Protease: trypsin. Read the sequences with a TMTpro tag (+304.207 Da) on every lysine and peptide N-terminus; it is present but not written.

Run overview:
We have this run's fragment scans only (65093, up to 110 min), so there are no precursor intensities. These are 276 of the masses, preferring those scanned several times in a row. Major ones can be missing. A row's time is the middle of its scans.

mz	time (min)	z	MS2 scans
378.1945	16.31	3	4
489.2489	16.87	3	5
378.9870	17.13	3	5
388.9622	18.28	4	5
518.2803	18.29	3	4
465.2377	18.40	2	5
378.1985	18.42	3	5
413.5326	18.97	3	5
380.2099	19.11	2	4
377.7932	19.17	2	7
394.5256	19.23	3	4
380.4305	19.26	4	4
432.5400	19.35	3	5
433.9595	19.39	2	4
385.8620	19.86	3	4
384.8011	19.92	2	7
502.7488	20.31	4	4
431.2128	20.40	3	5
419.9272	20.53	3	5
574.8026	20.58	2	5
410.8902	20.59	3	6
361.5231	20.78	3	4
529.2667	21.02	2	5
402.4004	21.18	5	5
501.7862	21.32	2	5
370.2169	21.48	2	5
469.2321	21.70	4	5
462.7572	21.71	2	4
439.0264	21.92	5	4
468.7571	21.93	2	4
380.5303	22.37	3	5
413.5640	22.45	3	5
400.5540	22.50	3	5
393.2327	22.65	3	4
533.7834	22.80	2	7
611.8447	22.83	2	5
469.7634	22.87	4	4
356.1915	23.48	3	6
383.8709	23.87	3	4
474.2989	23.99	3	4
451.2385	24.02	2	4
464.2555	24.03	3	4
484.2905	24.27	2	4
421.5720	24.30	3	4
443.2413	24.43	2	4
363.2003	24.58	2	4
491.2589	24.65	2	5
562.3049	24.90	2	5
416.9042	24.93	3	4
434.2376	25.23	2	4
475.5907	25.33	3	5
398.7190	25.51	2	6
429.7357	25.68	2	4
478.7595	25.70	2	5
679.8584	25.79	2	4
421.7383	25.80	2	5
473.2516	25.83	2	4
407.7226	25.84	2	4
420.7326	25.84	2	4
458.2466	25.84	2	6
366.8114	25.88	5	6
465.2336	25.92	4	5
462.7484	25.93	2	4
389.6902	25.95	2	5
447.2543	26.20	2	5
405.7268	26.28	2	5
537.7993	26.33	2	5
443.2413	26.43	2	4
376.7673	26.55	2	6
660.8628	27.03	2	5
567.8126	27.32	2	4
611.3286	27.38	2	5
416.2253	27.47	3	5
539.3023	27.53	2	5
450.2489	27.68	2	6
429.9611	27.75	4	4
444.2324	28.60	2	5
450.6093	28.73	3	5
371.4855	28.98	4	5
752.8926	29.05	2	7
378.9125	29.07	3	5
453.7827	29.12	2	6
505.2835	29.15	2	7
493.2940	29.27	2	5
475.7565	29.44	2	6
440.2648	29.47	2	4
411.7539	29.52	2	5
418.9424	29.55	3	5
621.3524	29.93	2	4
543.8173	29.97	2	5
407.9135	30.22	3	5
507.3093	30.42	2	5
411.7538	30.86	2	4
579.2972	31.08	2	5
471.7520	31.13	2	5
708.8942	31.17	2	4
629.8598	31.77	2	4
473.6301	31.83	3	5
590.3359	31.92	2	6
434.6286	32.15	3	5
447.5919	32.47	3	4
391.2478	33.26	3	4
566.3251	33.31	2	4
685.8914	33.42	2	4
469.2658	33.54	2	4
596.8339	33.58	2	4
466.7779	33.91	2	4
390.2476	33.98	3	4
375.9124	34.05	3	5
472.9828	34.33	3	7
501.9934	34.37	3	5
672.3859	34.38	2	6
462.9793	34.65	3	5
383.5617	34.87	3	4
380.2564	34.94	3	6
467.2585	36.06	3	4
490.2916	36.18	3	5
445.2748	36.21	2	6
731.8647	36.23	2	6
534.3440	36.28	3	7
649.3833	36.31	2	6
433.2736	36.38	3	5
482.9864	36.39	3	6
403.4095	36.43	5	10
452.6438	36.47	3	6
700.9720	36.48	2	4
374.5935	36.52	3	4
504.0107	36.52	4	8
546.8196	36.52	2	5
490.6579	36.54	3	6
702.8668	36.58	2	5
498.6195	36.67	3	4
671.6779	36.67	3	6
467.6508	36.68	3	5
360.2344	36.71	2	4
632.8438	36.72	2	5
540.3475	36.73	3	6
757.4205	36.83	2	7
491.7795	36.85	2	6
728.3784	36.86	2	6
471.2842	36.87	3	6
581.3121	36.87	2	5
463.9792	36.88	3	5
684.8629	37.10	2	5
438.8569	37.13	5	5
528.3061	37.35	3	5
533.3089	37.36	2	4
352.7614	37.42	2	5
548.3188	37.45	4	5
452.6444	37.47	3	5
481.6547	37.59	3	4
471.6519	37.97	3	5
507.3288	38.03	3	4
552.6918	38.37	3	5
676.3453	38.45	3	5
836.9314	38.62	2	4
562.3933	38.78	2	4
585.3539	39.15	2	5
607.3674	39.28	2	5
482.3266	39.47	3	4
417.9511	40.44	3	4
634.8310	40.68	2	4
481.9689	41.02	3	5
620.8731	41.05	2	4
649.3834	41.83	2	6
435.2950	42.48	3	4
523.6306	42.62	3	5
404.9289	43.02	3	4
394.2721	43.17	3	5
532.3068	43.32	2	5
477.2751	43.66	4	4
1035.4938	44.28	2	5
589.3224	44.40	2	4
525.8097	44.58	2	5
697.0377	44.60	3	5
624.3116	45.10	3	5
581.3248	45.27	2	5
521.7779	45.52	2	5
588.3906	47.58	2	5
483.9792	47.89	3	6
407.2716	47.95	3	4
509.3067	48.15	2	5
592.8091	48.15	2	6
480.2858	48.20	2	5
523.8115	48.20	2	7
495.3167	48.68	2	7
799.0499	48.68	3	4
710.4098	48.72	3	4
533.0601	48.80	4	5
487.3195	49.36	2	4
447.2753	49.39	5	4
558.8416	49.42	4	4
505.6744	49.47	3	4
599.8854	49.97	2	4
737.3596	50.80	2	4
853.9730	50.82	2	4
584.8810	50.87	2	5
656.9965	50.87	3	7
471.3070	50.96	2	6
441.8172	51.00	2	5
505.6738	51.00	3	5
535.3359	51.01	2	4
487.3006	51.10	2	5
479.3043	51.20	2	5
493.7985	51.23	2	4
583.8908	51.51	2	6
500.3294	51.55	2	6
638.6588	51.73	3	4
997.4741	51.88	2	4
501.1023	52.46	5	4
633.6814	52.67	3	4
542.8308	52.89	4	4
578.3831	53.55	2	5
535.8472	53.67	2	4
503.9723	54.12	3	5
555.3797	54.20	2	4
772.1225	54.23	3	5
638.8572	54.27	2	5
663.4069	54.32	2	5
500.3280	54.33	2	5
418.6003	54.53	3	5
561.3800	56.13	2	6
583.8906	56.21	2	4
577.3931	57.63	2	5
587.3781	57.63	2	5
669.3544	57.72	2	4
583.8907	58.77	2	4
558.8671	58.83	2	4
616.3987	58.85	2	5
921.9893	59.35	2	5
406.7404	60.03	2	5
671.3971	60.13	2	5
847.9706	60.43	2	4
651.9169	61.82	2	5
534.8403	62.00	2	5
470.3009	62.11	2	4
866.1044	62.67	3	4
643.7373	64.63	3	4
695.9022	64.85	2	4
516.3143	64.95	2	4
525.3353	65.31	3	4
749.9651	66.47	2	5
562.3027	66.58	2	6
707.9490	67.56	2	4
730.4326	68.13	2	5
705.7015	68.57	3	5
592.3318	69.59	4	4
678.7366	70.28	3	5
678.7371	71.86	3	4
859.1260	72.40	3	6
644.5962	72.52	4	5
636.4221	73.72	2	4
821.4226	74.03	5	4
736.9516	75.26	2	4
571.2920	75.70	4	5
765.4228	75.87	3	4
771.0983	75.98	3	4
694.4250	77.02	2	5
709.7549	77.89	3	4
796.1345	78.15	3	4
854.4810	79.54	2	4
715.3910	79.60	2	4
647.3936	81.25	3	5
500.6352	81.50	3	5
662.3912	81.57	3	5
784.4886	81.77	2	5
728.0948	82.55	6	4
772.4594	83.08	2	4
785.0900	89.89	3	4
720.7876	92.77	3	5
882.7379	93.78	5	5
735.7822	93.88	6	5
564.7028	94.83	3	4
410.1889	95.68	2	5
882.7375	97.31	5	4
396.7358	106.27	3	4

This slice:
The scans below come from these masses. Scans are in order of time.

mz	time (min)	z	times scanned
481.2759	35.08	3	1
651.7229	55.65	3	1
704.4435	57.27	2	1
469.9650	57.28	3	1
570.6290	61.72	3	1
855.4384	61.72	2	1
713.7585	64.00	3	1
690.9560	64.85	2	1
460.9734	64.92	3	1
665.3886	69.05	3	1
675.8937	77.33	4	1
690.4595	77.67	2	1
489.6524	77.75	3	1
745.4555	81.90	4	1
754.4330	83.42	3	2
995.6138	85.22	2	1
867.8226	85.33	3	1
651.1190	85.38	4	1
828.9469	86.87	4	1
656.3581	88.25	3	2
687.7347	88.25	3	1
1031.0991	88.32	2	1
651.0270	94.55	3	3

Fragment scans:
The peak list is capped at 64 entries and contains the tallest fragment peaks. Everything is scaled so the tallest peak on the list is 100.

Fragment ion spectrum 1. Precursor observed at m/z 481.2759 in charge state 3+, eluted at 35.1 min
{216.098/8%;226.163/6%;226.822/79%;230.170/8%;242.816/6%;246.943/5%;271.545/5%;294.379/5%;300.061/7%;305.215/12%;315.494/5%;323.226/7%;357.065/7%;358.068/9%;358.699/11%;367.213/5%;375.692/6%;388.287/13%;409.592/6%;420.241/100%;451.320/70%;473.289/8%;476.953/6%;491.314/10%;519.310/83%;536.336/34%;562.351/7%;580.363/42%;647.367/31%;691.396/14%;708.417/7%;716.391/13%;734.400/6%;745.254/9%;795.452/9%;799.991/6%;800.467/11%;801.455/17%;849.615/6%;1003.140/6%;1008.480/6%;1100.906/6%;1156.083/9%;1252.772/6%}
Ions assigned:
216.098: internal-QS
226.163: y1²⁺
305.215: tag ion
420.241: b1
451.320: y1
491.314: a2
519.310: b2
562.351: y2-H2O
580.363: y2
647.367: b3
691.396: y3-NH3
708.417: y3
716.391: b4-H2O
734.400: b4
795.452: y4
Possible sequences:
1. DVQSQEK (0.95)

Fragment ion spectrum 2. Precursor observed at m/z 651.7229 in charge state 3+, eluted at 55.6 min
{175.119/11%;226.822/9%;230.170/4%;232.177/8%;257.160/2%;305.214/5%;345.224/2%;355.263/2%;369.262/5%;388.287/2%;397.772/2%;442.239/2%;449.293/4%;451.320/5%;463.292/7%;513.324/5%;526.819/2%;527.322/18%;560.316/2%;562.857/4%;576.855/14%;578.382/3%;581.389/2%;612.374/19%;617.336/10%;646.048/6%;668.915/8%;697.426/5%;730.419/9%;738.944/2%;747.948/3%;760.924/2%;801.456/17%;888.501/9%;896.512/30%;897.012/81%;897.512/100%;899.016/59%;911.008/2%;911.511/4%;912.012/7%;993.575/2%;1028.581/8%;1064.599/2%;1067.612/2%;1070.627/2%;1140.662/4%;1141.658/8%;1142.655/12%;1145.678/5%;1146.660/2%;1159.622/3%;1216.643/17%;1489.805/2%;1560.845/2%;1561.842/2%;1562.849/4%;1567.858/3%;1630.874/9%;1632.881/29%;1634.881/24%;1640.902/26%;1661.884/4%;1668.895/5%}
Ions assigned:
175.119: y1
257.160: y2-NH3
305.214: tag ion
345.224: y3
369.262: b1²⁺
397.772: b2²⁺
442.239: y4-NH3
463.292: b3²⁺
527.322: b4²⁺
560.316: y5
576.855: b5²⁺
612.374: b6²⁺
617.336: y6
646.048: prec-NH3³⁺
668.915: b7²⁺
697.426: b8²⁺
730.419: y7
738.944: b9-H2O²⁺
747.948: b9²⁺
801.456: y8
1028.581: y10
1159.622: y11
1216.643: y12
Possible sequences:
1. KGMQVALGTNAVR (0.99)

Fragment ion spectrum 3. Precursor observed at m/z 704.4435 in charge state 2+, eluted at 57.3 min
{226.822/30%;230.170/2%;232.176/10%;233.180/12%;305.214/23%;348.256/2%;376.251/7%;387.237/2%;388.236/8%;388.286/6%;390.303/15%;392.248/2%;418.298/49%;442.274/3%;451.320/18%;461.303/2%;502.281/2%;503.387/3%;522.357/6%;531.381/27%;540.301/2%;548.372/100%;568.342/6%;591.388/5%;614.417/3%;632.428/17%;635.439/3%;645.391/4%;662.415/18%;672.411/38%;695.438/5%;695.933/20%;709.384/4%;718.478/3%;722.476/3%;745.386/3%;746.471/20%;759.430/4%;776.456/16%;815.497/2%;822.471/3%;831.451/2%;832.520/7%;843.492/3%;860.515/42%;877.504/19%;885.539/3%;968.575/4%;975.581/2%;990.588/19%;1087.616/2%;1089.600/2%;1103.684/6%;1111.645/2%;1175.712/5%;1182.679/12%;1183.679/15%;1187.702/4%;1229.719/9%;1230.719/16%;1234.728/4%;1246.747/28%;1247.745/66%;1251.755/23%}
Ions assigned:
305.214: tag ion
390.303: a1
418.298: b1
451.320: y1
503.387: a2
531.381: b2
548.372: y2
614.417: b3-H2O
632.428: b3
645.391: y3-NH3
662.415: y3
695.438: prec-H2O²⁺
695.933: prec-NH3²⁺
718.478: a4
746.471: b4
759.430: y4-NH3
776.456: y4
832.520: a5
843.492: b5-NH3
860.515: b5
877.504: y5
990.588: y6
Possible sequences:
1. LLTNNPK (0.99)

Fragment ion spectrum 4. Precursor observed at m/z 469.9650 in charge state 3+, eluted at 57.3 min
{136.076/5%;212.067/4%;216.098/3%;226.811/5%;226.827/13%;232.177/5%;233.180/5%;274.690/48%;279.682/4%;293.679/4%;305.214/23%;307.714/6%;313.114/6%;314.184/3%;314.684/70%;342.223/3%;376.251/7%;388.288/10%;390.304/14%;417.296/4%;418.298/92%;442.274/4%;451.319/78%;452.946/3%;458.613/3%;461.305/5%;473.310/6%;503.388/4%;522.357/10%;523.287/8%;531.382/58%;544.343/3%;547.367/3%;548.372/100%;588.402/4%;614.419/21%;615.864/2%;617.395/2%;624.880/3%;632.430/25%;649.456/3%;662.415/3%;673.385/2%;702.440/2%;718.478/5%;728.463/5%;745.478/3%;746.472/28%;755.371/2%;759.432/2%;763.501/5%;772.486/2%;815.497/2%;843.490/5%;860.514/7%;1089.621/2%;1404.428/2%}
The same neutral mass as scan 3, at another charge and at about the same time. Recurring here: that scan's b1, b2, b3, b4, b5, y1, y2 and y3.
Ions assigned:
216.098: internal-TN
274.690: y2²⁺
305.214: tag ion
390.304: a1
418.298: b1
451.319: y1
503.388: a2
531.382: b2
548.372: y2
614.419: b3-H2O
632.430: b3
662.415: y3
718.478: a4
728.463: b4-H2O
746.472: b4
759.432: y4-NH3
843.490: b5-NH3
860.514: b5
Possible sequences:
1. LLTNNPK (0.99)

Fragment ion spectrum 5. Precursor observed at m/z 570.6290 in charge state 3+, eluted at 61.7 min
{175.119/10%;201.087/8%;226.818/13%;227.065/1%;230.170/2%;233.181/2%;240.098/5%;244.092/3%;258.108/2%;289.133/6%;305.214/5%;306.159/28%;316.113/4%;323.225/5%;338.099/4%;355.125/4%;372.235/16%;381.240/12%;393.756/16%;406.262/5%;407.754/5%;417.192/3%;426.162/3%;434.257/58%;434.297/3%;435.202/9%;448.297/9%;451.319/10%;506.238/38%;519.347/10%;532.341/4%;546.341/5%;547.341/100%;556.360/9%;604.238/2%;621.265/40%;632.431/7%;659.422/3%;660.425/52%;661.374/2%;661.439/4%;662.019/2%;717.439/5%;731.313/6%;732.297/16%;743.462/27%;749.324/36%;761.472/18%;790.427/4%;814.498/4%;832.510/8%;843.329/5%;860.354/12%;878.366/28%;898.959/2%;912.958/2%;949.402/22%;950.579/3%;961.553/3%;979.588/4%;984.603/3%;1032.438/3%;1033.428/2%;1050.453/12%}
Ions assigned:
175.119: y1
201.087: internal-AE
240.098: internal-EQ-H2O
244.092: internal-QD
258.108: internal-EQ
289.133: y2-NH3
305.214: tag ion
306.159: y2
316.113: internal-DAE
406.262: a1
417.192: y3-H2O
434.257: b1
435.202: y3
506.238: y4
519.347: a2
547.341: b2
604.238: y5-NH3
621.265: y5
632.431: a3
660.425: b3
731.313: y6-H2O
732.297: y6-NH3
743.462: b4-H2O
749.324: y6
761.472: b4
814.498: b5-H2O
832.510: b5
860.354: y7-H2O
878.366: y7
949.402: y8
961.553: b6
1032.438: y9-H2O
1033.428: y9-NH3
1050.453: y9
Possible sequences:
1. ELLTAEQDAEMR (0.99)

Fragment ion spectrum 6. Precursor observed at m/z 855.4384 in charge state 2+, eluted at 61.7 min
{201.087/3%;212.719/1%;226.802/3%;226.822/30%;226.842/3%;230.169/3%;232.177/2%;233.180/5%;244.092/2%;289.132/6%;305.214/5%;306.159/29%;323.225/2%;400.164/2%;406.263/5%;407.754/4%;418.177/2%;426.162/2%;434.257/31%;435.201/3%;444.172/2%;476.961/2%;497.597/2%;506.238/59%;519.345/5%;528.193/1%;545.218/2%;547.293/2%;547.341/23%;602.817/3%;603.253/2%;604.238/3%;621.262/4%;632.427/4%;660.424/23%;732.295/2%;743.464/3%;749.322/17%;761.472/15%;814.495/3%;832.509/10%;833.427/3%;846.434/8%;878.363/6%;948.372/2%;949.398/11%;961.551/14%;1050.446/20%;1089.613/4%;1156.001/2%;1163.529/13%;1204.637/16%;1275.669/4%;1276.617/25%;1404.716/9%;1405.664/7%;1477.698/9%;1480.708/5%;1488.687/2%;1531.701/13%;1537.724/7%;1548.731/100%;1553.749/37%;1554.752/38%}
Same neutral mass as scan 5, at another charge and at about the same time. Shared peaks include that scan's y2, y3, y4, y5, y6, y7, y8 and y9.
Ions assigned:
201.087: internal-AE
244.092: internal-QD
289.132: y2-NH3
305.214: tag ion
306.159: y2
406.263: a1
418.177: y3-NH3
434.257: b1
435.201: y3
444.172: internal-AEQD
506.238: y4
519.345: a2
547.341: b2
603.253: y5-H2O
604.238: y5-NH3
621.262: y5
632.427: a3
660.424: b3
732.295: y6-NH3
743.464: b4-H2O
749.322: y6
761.472: b4
814.495: b5-H2O
832.509: b5
846.434: prec-H2O²⁺
878.363: y7
949.398: y8
961.551: b6
1050.446: y9
1089.613: b7
1163.529: y10
1204.637: b8
1275.669: b9
1276.617: y11
1404.716: b10
Possible sequences:
1. ELLTAEQDAEMR (0.99)

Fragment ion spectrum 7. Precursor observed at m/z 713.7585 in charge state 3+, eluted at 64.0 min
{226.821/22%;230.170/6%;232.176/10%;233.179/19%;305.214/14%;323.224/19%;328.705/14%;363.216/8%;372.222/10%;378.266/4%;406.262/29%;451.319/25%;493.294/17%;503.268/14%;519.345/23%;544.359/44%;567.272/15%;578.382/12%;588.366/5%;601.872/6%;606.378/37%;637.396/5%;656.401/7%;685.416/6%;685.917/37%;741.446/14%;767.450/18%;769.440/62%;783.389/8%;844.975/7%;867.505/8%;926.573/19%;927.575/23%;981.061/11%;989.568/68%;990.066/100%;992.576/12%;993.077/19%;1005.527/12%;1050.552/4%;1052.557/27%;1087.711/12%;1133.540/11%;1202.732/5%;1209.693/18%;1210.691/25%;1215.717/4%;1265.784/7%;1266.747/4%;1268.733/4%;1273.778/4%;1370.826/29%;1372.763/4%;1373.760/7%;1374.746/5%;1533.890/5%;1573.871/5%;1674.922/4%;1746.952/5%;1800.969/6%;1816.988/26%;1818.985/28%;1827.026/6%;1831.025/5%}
Ions assigned:
305.214: tag ion
378.266: a1
406.262: b1
451.319: y1
493.294: b2
544.359: y4²⁺
578.382: a3
588.366: b3-H2O
601.872: y5²⁺
606.378: b3
637.396: y6²⁺
685.917: y7²⁺
741.446: a4
767.450: y8²⁺
769.440: b4
844.975: b10²⁺
867.505: y10²⁺
1052.557: b7
1087.711: y4
1202.732: y5
1273.778: y6
1370.826: y7
1533.890: y8
Possible sequences:
1. TSLYPADGFKK (0.99)

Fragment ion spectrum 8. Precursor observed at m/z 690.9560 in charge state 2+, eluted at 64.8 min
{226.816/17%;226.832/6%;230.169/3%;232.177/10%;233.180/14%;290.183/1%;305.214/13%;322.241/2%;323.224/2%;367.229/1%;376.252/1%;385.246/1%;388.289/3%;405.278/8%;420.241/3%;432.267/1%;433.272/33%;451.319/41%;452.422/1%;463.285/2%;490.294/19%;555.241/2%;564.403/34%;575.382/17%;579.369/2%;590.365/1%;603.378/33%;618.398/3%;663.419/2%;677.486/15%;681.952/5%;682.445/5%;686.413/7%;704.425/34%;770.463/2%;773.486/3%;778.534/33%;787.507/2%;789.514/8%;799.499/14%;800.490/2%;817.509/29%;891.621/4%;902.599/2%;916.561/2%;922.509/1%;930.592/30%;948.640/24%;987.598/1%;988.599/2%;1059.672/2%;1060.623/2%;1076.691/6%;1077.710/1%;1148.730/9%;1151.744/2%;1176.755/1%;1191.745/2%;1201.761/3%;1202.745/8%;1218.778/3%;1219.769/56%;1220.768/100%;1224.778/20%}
Ions assigned:
305.214: tag ion
385.246: internal-GITI
405.278: a1
433.272: b1
451.319: y1
490.294: b2
564.403: y2
575.382: a3
603.378: b3
677.486: y3
681.952: prec-H2O²⁺
682.445: prec-NH3²⁺
686.413: b4-H2O
704.425: b4
778.534: y4
789.514: a5
799.499: b5-H2O
800.490: b5-NH3
817.509: b5
891.621: y5
902.599: a6
930.592: b6
948.640: y6
Possible sequences:
1. QGITIIK (0.90)
2. QGITILK (0.05)

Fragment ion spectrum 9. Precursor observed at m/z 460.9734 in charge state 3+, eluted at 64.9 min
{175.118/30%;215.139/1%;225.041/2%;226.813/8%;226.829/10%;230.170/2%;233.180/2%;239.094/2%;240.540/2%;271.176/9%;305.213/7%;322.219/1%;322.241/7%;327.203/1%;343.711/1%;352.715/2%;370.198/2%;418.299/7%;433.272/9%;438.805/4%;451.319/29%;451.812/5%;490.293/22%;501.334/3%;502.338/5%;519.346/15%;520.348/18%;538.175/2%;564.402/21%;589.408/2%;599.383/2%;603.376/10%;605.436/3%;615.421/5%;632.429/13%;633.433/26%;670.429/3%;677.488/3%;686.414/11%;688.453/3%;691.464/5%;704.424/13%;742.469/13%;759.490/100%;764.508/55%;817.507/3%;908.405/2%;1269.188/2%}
The same neutral mass as scan 8, in a different charge state and at about the same time. The peaks in common include that scan's b1, b2, b3, b4, b5, y1, y2 and y3.
Ions assigned:
305.213: tag ion
433.272: b1
451.319: y1
490.293: b2
564.402: y2
603.376: b3
677.488: y3
686.414: b4-H2O
704.424: b4
817.507: b5
Possible sequences:
1. QGITIIK (0.90)
2. QGITILK (0.05)

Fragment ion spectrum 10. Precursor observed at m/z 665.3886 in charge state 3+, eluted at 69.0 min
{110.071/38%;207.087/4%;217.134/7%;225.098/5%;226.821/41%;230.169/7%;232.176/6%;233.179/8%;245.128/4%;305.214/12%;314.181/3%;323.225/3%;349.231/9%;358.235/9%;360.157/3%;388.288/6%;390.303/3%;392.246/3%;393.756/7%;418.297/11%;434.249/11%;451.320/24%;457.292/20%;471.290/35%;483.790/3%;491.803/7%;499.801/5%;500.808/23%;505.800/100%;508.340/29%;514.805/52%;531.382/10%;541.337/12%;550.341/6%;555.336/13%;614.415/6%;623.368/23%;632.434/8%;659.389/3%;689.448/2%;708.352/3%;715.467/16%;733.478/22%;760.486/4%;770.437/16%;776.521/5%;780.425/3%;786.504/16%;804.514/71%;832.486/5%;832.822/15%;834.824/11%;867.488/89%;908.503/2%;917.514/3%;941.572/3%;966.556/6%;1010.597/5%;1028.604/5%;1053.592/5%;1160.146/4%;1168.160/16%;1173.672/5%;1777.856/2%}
Ions assigned:
110.071: immonium H
207.087: internal-HS-H2O
217.134: internal-PF-CO
225.098: internal-HS
245.128: internal-PF
305.214: tag ion
360.157: internal-PFD
390.303: a1
418.297: b1
434.249: y5²⁺
451.320: y1
471.290: b6²⁺
505.800: b7-H2O²⁺
508.340: y2
514.805: b7²⁺
531.382: b2
555.336: b8-H2O²⁺
614.415: b3-H2O
623.368: y3
632.434: b3
659.389: prec-H2O³⁺
715.467: b4-H2O
733.478: b4
770.437: y4
776.521: a5
780.425: y12-NH3²⁺
786.504: b5-H2O
804.514: b5
867.488: y5
941.572: b6
966.556: y6
1010.597: b7-H2O
1028.604: b7
1053.592: y7
Possible sequences:
1. LLTTAHSVPFDGK (0.99)

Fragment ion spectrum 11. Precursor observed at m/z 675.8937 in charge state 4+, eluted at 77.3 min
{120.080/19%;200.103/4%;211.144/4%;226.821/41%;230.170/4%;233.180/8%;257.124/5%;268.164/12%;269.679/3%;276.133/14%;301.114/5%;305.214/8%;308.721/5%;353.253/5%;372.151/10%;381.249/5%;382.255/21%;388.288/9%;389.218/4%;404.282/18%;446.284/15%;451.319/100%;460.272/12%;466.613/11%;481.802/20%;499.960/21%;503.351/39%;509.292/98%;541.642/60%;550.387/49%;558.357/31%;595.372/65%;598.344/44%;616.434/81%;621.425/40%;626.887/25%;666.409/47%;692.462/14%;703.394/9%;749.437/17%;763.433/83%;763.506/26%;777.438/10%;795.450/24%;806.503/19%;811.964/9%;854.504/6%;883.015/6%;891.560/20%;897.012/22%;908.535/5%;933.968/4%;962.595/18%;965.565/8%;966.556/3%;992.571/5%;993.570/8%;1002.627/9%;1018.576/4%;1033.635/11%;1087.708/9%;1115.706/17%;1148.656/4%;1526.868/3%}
Ions assigned:
211.144: internal-PL
268.164: internal-PLG
269.679: y2²⁺
305.214: tag ion
381.249: internal-PLGL
451.319: y1
509.292: b11³⁺
541.642: b12³⁺
558.357: b7²⁺
595.372: y3
598.344: b14³⁺
626.887: b8²⁺
666.409: y4
763.433: b11²⁺
777.438: y5-H2O
795.450: y5
811.964: b12²⁺
897.012: b14²⁺
908.535: y6
965.565: y7
1002.627: b6
1087.708: a7
1115.706: b7
Possible sequences:
1. RVIESLIHSGEPLGLEAGSK (0.98)

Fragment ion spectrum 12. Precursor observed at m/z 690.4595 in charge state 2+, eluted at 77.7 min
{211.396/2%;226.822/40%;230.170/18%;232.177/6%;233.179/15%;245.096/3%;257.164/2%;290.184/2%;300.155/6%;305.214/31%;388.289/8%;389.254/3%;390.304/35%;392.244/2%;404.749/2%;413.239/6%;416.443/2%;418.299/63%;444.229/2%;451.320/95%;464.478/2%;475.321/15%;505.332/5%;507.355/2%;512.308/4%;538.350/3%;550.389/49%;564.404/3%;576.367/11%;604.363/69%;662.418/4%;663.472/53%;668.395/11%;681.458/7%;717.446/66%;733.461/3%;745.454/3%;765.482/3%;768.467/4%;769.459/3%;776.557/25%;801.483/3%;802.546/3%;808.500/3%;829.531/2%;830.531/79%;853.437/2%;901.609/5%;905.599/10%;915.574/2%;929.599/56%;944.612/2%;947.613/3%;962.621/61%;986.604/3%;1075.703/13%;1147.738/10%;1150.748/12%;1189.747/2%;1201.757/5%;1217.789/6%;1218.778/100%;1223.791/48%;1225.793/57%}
Ions assigned:
300.155: internal-GEI
305.214: tag ion
390.304: a1
413.239: internal-GEIL
418.299: b1
451.320: y1
475.321: b2
550.389: y2
576.367: a3
604.363: b3
663.472: y3
681.458: prec-H2O²⁺
717.446: b4
776.557: y4
830.531: b5
901.609: a6
905.599: y5
929.599: b6
944.612: y6-H2O
962.621: y6
Possible sequences:
1. IGEILVK (0.99)

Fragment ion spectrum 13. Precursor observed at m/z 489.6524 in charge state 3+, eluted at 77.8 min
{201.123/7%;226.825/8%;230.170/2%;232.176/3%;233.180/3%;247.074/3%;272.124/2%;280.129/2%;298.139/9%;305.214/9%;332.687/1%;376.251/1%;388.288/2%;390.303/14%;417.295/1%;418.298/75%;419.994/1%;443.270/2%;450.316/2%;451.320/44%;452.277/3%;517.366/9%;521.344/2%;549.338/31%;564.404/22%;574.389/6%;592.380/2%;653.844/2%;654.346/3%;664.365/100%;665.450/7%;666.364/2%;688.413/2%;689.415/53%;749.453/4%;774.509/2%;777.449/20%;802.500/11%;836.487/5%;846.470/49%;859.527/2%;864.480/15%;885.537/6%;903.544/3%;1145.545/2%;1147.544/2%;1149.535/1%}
Ions assigned:
272.124: internal-VGD
305.214: tag ion
390.303: a1
418.298: b1
451.320: y1
517.366: b2
564.404: y2
574.389: b3
665.450: y3
689.415: b4
774.509: a5
802.500: b5
885.537: b6-H2O
903.544: b6
Possible sequences:
1. IVGDLTLK (0.95)

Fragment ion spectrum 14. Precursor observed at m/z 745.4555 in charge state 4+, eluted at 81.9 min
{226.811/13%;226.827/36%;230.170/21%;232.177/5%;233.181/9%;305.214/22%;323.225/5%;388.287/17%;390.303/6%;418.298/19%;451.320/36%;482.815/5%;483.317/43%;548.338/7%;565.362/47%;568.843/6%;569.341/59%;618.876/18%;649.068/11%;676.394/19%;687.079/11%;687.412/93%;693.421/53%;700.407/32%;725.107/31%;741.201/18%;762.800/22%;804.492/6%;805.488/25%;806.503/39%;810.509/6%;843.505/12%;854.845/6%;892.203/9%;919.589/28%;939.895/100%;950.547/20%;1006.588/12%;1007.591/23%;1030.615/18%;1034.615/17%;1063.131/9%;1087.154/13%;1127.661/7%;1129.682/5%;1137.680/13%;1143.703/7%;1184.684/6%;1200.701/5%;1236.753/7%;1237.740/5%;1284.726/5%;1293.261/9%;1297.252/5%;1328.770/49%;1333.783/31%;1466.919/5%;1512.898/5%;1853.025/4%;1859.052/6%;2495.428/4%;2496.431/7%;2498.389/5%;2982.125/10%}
Ions assigned:
305.214: tag ion
390.303: a1
418.298: b1
451.320: y1
483.317: b3²⁺
548.338: y2-NH3
565.362: y2
569.341: b5²⁺
618.876: b6²⁺
649.068: b9³⁺
676.394: y3-NH3
687.412: b10³⁺
693.421: y3
700.407: b7²⁺
725.107: b11³⁺
741.201: prec-NH3⁴⁺
762.800: b12³⁺
805.488: b13³⁺
806.503: y4
843.505: b14³⁺
919.589: y5
1007.591: y12²⁺
1030.615: b10²⁺
1034.615: y6
1087.154: b11²⁺
1137.680: b5
1143.703: b12²⁺
1236.753: b6
1466.919: y7
1512.898: b8
Possible sequences:
1. IKDGDVYIKDILQNK (0.99)

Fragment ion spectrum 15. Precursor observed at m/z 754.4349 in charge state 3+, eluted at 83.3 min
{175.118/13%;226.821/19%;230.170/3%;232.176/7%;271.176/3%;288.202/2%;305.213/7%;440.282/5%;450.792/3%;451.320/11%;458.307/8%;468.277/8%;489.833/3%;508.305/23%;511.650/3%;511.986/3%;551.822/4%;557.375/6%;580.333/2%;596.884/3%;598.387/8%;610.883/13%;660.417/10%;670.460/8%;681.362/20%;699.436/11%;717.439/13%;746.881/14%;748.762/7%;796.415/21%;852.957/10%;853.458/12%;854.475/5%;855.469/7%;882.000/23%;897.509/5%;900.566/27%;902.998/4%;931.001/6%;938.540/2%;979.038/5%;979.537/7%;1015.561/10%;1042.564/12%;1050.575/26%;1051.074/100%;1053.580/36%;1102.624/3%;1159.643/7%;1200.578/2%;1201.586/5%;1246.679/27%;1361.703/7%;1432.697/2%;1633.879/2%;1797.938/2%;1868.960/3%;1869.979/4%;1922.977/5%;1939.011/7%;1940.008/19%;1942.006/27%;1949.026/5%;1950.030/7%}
Ions assigned:
175.118: y1
271.176: y2-NH3
288.202: y2
305.213: tag ion
440.282: a1
450.792: b2²⁺
458.307: y4
468.277: b1
508.305: b3²⁺
551.822: b4²⁺
557.375: y5
580.333: b5²⁺
670.460: y6
681.362: b7²⁺
746.881: b8²⁺
796.415: b9²⁺
852.957: b10²⁺
853.458: b10²⁺ M+1
897.509: y14²⁺
931.001: b12²⁺
979.038: b13-NH3²⁺
979.537: b13-NH3²⁺ M+1
1246.679: b6
1361.703: b7
Possible sequences:
1. YKDSGSDMVLVGLLR (0.99)

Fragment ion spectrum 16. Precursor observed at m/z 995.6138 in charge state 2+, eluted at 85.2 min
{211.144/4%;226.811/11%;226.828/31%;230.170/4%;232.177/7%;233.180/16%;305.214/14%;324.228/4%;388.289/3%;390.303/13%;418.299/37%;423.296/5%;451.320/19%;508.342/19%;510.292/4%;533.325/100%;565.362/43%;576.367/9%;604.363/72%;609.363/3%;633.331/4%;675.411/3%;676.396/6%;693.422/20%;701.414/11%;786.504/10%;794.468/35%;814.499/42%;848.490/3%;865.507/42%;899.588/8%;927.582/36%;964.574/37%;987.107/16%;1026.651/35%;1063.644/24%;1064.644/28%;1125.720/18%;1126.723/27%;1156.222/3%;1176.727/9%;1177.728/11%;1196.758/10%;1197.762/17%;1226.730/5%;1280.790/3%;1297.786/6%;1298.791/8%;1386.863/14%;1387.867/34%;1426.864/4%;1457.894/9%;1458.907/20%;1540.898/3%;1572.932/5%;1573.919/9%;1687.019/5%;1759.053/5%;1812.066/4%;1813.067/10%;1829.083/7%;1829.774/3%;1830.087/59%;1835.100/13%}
Ions assigned:
211.144: internal-PL
305.214: tag ion
324.228: internal-PLI
390.303: a1
418.299: b1
423.296: internal-PLIV
451.320: y1
508.342: y2
533.325: b2
565.362: y3
576.367: a3
604.363: b3
675.411: y4-H2O
676.396: y4-NH3
693.422: y4
701.414: b4
786.504: a5
794.468: y5
814.499: b5
865.507: y6
899.588: a6
927.582: b6
964.574: y7
987.107: prec-NH3²⁺
1026.651: b7
1063.644: y8
1064.644: y8 M+1
1125.720: b8
1176.727: y9
1177.728: y9 M+1
1196.758: b9
1386.863: y11
1457.894: y12
1572.932: y13
Possible sequences:
1. LDAPLIVVATQGGK (0.99)

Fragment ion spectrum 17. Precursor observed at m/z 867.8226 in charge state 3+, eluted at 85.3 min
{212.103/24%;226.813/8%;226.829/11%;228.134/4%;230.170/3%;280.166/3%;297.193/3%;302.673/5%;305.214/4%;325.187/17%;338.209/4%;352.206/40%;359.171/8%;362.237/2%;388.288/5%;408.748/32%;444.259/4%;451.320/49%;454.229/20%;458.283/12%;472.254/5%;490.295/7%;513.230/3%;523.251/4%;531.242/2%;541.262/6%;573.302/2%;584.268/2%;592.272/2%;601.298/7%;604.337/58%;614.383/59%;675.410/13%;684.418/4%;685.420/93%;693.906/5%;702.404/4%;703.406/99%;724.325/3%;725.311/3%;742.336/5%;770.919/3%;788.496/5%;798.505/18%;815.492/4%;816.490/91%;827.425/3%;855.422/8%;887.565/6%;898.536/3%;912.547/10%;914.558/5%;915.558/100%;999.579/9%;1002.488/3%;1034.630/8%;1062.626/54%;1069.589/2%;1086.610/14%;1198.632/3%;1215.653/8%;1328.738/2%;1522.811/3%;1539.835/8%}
Ions assigned:
212.103: internal-PN
228.134: internal-NL
305.214: tag ion
325.187: internal-PNL
359.171: internal-FPN
362.237: b1
451.320: y1
454.229: internal-PNLE
472.254: internal-FPNL
490.295: b3
541.262: internal-PNLES
604.337: b4
614.383: y2
675.410: a5
685.420: y3
703.406: b5
788.496: a6
798.505: y4
816.490: b6
887.565: a7
898.536: b7-NH3
912.547: y5
915.558: b7
999.579: y6
1034.630: a8
1062.626: b8
1069.589: y7-NH3
1086.610: y7
1198.632: y8-NH3
1215.653: y8
1328.738: y9
1522.811: y11-NH3
1539.835: y11
Possible sequences:
1. GGANVLVFPNLESSNIAYK (0.99)

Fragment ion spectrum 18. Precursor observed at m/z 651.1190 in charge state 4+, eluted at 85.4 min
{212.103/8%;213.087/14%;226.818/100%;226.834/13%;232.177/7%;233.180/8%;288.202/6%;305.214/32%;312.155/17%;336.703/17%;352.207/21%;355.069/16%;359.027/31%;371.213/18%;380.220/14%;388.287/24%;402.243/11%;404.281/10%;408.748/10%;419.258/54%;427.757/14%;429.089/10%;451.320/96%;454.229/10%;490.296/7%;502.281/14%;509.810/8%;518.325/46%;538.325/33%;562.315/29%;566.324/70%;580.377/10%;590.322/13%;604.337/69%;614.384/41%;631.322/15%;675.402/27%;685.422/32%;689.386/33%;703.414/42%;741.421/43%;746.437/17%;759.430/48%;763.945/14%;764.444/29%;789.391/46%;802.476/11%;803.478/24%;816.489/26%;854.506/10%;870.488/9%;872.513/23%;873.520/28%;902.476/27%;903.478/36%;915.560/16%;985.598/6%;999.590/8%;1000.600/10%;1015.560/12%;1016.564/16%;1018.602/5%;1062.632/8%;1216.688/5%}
Same neutral mass as scan 17, in a different charge state and at about the same time. Recurring here: scan 17's b5, b6, b7, b8, y1, y2, y3 and y6.
Ions assigned:
305.214: tag ion
419.258: b2
451.320: y1
454.229: internal-PNLE
490.296: b3
604.337: b4
614.384: y2
685.422: y3
703.414: b5
816.489: b6
915.560: b7
999.590: y6
1062.632: b8
Possible sequences:
1. GGANVLVFPNLESSNIAYK (0.99)

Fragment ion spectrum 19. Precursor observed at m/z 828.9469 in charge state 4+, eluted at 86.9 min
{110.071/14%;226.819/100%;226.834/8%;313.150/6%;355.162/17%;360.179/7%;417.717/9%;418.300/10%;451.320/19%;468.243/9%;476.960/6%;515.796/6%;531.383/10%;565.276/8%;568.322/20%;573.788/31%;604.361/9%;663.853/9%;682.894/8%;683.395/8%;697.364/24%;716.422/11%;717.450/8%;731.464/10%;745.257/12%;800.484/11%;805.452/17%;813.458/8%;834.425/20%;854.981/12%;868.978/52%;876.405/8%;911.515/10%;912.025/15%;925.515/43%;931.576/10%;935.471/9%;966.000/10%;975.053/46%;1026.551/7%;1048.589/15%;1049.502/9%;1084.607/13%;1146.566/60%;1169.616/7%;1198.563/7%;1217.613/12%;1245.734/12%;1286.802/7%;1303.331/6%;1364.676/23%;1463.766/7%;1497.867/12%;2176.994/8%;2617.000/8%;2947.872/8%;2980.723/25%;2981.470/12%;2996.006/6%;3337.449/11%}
Ions assigned:
110.071: immonium H
313.150: internal-PNT
355.162: internal-PEQ
417.717: y6²⁺
418.300: b1
468.243: y7²⁺
531.383: b2
565.276: y9-NH3²⁺
568.322: y4
573.788: y9²⁺
682.894: b10-H2O²⁺
683.395: b10-NH3²⁺
697.364: y5
731.464: b4
800.484: b5-H2O
834.425: y6
868.978: b13²⁺
925.515: b14²⁺
931.576: b6
935.471: y7
966.000: y16²⁺
975.053: b15²⁺
1048.589: b16²⁺
1049.502: y8
1146.566: y9
1217.613: y10
1245.734: b9
1364.676: y11
Possible sequences:
1. LIAESLNLSHPEQIVFAPNTHEFVFR (0.99)

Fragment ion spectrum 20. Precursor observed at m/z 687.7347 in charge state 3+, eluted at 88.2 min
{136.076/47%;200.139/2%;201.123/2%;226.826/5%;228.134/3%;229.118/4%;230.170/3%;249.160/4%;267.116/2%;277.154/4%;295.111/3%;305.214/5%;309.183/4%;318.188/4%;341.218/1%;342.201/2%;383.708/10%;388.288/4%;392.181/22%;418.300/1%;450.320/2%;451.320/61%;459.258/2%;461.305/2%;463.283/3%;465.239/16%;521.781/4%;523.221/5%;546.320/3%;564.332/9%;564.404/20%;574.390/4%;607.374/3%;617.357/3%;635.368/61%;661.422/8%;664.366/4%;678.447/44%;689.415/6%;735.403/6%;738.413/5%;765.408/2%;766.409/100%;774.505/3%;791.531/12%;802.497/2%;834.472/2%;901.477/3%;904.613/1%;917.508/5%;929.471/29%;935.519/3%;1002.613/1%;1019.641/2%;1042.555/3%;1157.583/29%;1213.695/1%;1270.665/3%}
Ions assigned:
136.076: immonium Y
200.139: internal-IN-CO
201.123: internal-LD-CO
228.134: internal-IN
229.118: internal-LD
249.160: internal-YL-CO
267.116: internal-MY-CO
277.154: internal-YL
295.111: internal-MY
305.214: tag ion
341.218: internal-LIN
342.201: internal-LDL
392.181: internal-YLD
451.320: y1
463.283: b2
523.221: internal-MYLD
546.320: b3-H2O
564.332: b3
564.404: y2
607.374: a4
617.357: b4-H2O
635.368: b4
661.422: y3-NH3
678.447: y3
738.413: a5
766.409: b5
774.505: y4-NH3
791.531: y4
901.477: a6
904.613: y5
929.471: b6
1002.613: y6-NH3
1019.641: y6
1042.555: b7
1157.583: b8
1270.665: b9
Possible sequences:
1. GTTAMYLDLINIK (0.99)

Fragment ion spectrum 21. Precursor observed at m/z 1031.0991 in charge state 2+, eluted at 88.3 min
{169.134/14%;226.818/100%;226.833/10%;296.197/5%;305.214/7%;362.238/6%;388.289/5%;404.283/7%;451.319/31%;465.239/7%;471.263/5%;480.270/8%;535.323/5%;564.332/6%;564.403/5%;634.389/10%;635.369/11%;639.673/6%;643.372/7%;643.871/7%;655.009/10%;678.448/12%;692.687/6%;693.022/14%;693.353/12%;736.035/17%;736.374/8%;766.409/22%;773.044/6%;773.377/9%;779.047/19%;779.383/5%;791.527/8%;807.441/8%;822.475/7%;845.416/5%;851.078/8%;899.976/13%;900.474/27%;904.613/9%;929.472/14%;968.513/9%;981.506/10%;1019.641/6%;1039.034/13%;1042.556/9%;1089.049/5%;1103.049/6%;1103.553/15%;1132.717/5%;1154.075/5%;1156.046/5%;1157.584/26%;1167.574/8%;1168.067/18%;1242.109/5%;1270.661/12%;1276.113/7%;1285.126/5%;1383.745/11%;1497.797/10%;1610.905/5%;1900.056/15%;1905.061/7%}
The same neutral mass as scan 20, at another charge and at about the same time. Shared peaks include that scan's b8, b9, y1, y2, y3, y4, y5 and y6.
Ions assigned:
305.214: tag ion
362.238: b1
451.319: y1
564.332: b3
564.403: y2
635.369: b4
678.448: y3
766.409: b5
791.527: y4
904.613: y5
929.472: b6
1019.641: y6
1042.556: b7
1132.717: y7
1157.584: b8
1270.661: b9
1383.745: b10
1497.797: b11
Possible sequences:
1. GTTAMYLDLINIK (0.99)

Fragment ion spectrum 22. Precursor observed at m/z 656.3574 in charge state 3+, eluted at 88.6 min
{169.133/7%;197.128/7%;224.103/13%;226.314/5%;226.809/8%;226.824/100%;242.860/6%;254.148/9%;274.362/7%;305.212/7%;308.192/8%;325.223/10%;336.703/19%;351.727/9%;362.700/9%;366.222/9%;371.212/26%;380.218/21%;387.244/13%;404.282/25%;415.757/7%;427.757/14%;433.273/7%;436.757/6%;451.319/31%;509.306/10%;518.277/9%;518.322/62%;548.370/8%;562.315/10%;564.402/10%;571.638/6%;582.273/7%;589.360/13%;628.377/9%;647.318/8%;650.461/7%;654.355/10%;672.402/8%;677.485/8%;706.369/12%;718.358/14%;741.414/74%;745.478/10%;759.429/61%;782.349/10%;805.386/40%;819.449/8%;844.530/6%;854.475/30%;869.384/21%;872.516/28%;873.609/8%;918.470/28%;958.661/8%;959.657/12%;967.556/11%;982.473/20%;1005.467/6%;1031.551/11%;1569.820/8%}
Ions assigned:
305.212: tag ion
404.282: b1
518.277: y4-CH4SO
518.322: b2
582.273: y4
647.318: y5-CH4SO
672.402: b4
718.358: y6-CH4SO
741.414: b5-H2O
759.429: b5
782.349: y6
805.386: y7-CH4SO
869.384: y7
872.516: b6
918.470: y8-CH4SO
982.473: y8
1031.551: y9-CH4SO
Possible sequences:
1. VNPGSIILSAEM(+15.99)M(+15.99)LR (0.99)

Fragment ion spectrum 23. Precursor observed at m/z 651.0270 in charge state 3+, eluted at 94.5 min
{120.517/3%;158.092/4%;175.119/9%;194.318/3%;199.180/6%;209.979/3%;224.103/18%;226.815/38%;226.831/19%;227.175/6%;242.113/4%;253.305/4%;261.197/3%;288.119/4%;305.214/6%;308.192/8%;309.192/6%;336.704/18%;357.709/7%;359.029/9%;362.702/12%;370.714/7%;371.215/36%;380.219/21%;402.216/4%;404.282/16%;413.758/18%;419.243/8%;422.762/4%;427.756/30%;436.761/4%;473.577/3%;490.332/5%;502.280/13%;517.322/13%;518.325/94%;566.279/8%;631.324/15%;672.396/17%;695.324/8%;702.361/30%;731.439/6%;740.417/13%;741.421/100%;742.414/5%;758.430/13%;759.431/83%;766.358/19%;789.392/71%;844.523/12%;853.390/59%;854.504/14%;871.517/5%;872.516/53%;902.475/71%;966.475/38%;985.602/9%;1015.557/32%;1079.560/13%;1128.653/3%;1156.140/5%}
Relative to scan 22, this peptide measures about 15.99 Da lighter. Recurring here: that scan's b1, b2, b4, b5 and b6. Moved by the same mass: that scan's y4 to 566.279, y6 to 766.358, y7 to 853.390, y8 to 966.475.
Ions assigned:
158.092: y1-NH3
175.119: y1
199.180: internal-II-CO
224.103: internal-PGS-H2O
227.175: internal-II
242.113: internal-PGS
288.119: internal-SAE
305.214: tag ion
402.216: y3-NH3
404.282: b1
419.243: y3
490.332: a2
502.280: y4-CH4SO
518.325: b2
566.279: y4
631.324: y5-CH4SO
672.396: b4
695.324: y5
702.361: y6-CH4SO
731.439: a5
741.421: b5-H2O
759.431: b5
766.358: y6
789.392: y7-CH4SO
844.523: a6
853.390: y7
854.504: b6-H2O
872.516: b6
902.475: y8-CH4SO
966.475: y8
985.602: b7
1015.557: y9-CH4SO
1079.560: y9
Possible sequences:
1. VNPGSIILSAEM(+15.99)MLR (0.98)

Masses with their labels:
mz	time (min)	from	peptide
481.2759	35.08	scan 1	DVQSQEK
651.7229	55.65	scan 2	KGMQVALGTNAVR
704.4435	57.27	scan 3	LLTNNPK
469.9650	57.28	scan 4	LLTNNPK
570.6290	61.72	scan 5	ELLTAEQDAEMR
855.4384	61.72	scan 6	ELLTAEQDAEMR
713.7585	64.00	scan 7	TSLYPADGFKK
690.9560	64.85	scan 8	QGITIIK
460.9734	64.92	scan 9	QGITIIK
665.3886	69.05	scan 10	LLTTAHSVPFDGK
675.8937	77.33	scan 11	RVIESLIHSGEPLGLEAGSK
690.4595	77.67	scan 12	IGEILVK
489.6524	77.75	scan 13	IVGDLTLK
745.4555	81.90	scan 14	IKDGDVYIKDILQNK
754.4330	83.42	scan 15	YKDSGSDMVLVGLLR
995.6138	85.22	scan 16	LDAPLIVVATQGGK
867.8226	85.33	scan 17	GGANVLVFPNLESSNIAYK
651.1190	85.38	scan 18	GGANVLVFPNLESSNIAYK
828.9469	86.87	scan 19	LIAESLNLSHPEQIVFAPNTHEFVFR
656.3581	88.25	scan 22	VNPGSIILSAEM(+15.99)M(+15.99)LR
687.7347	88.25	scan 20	GTTAMYLDLINIK
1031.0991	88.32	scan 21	GTTAMYLDLINIK
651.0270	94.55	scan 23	VNPGSIILSAEM(+15.99)MLR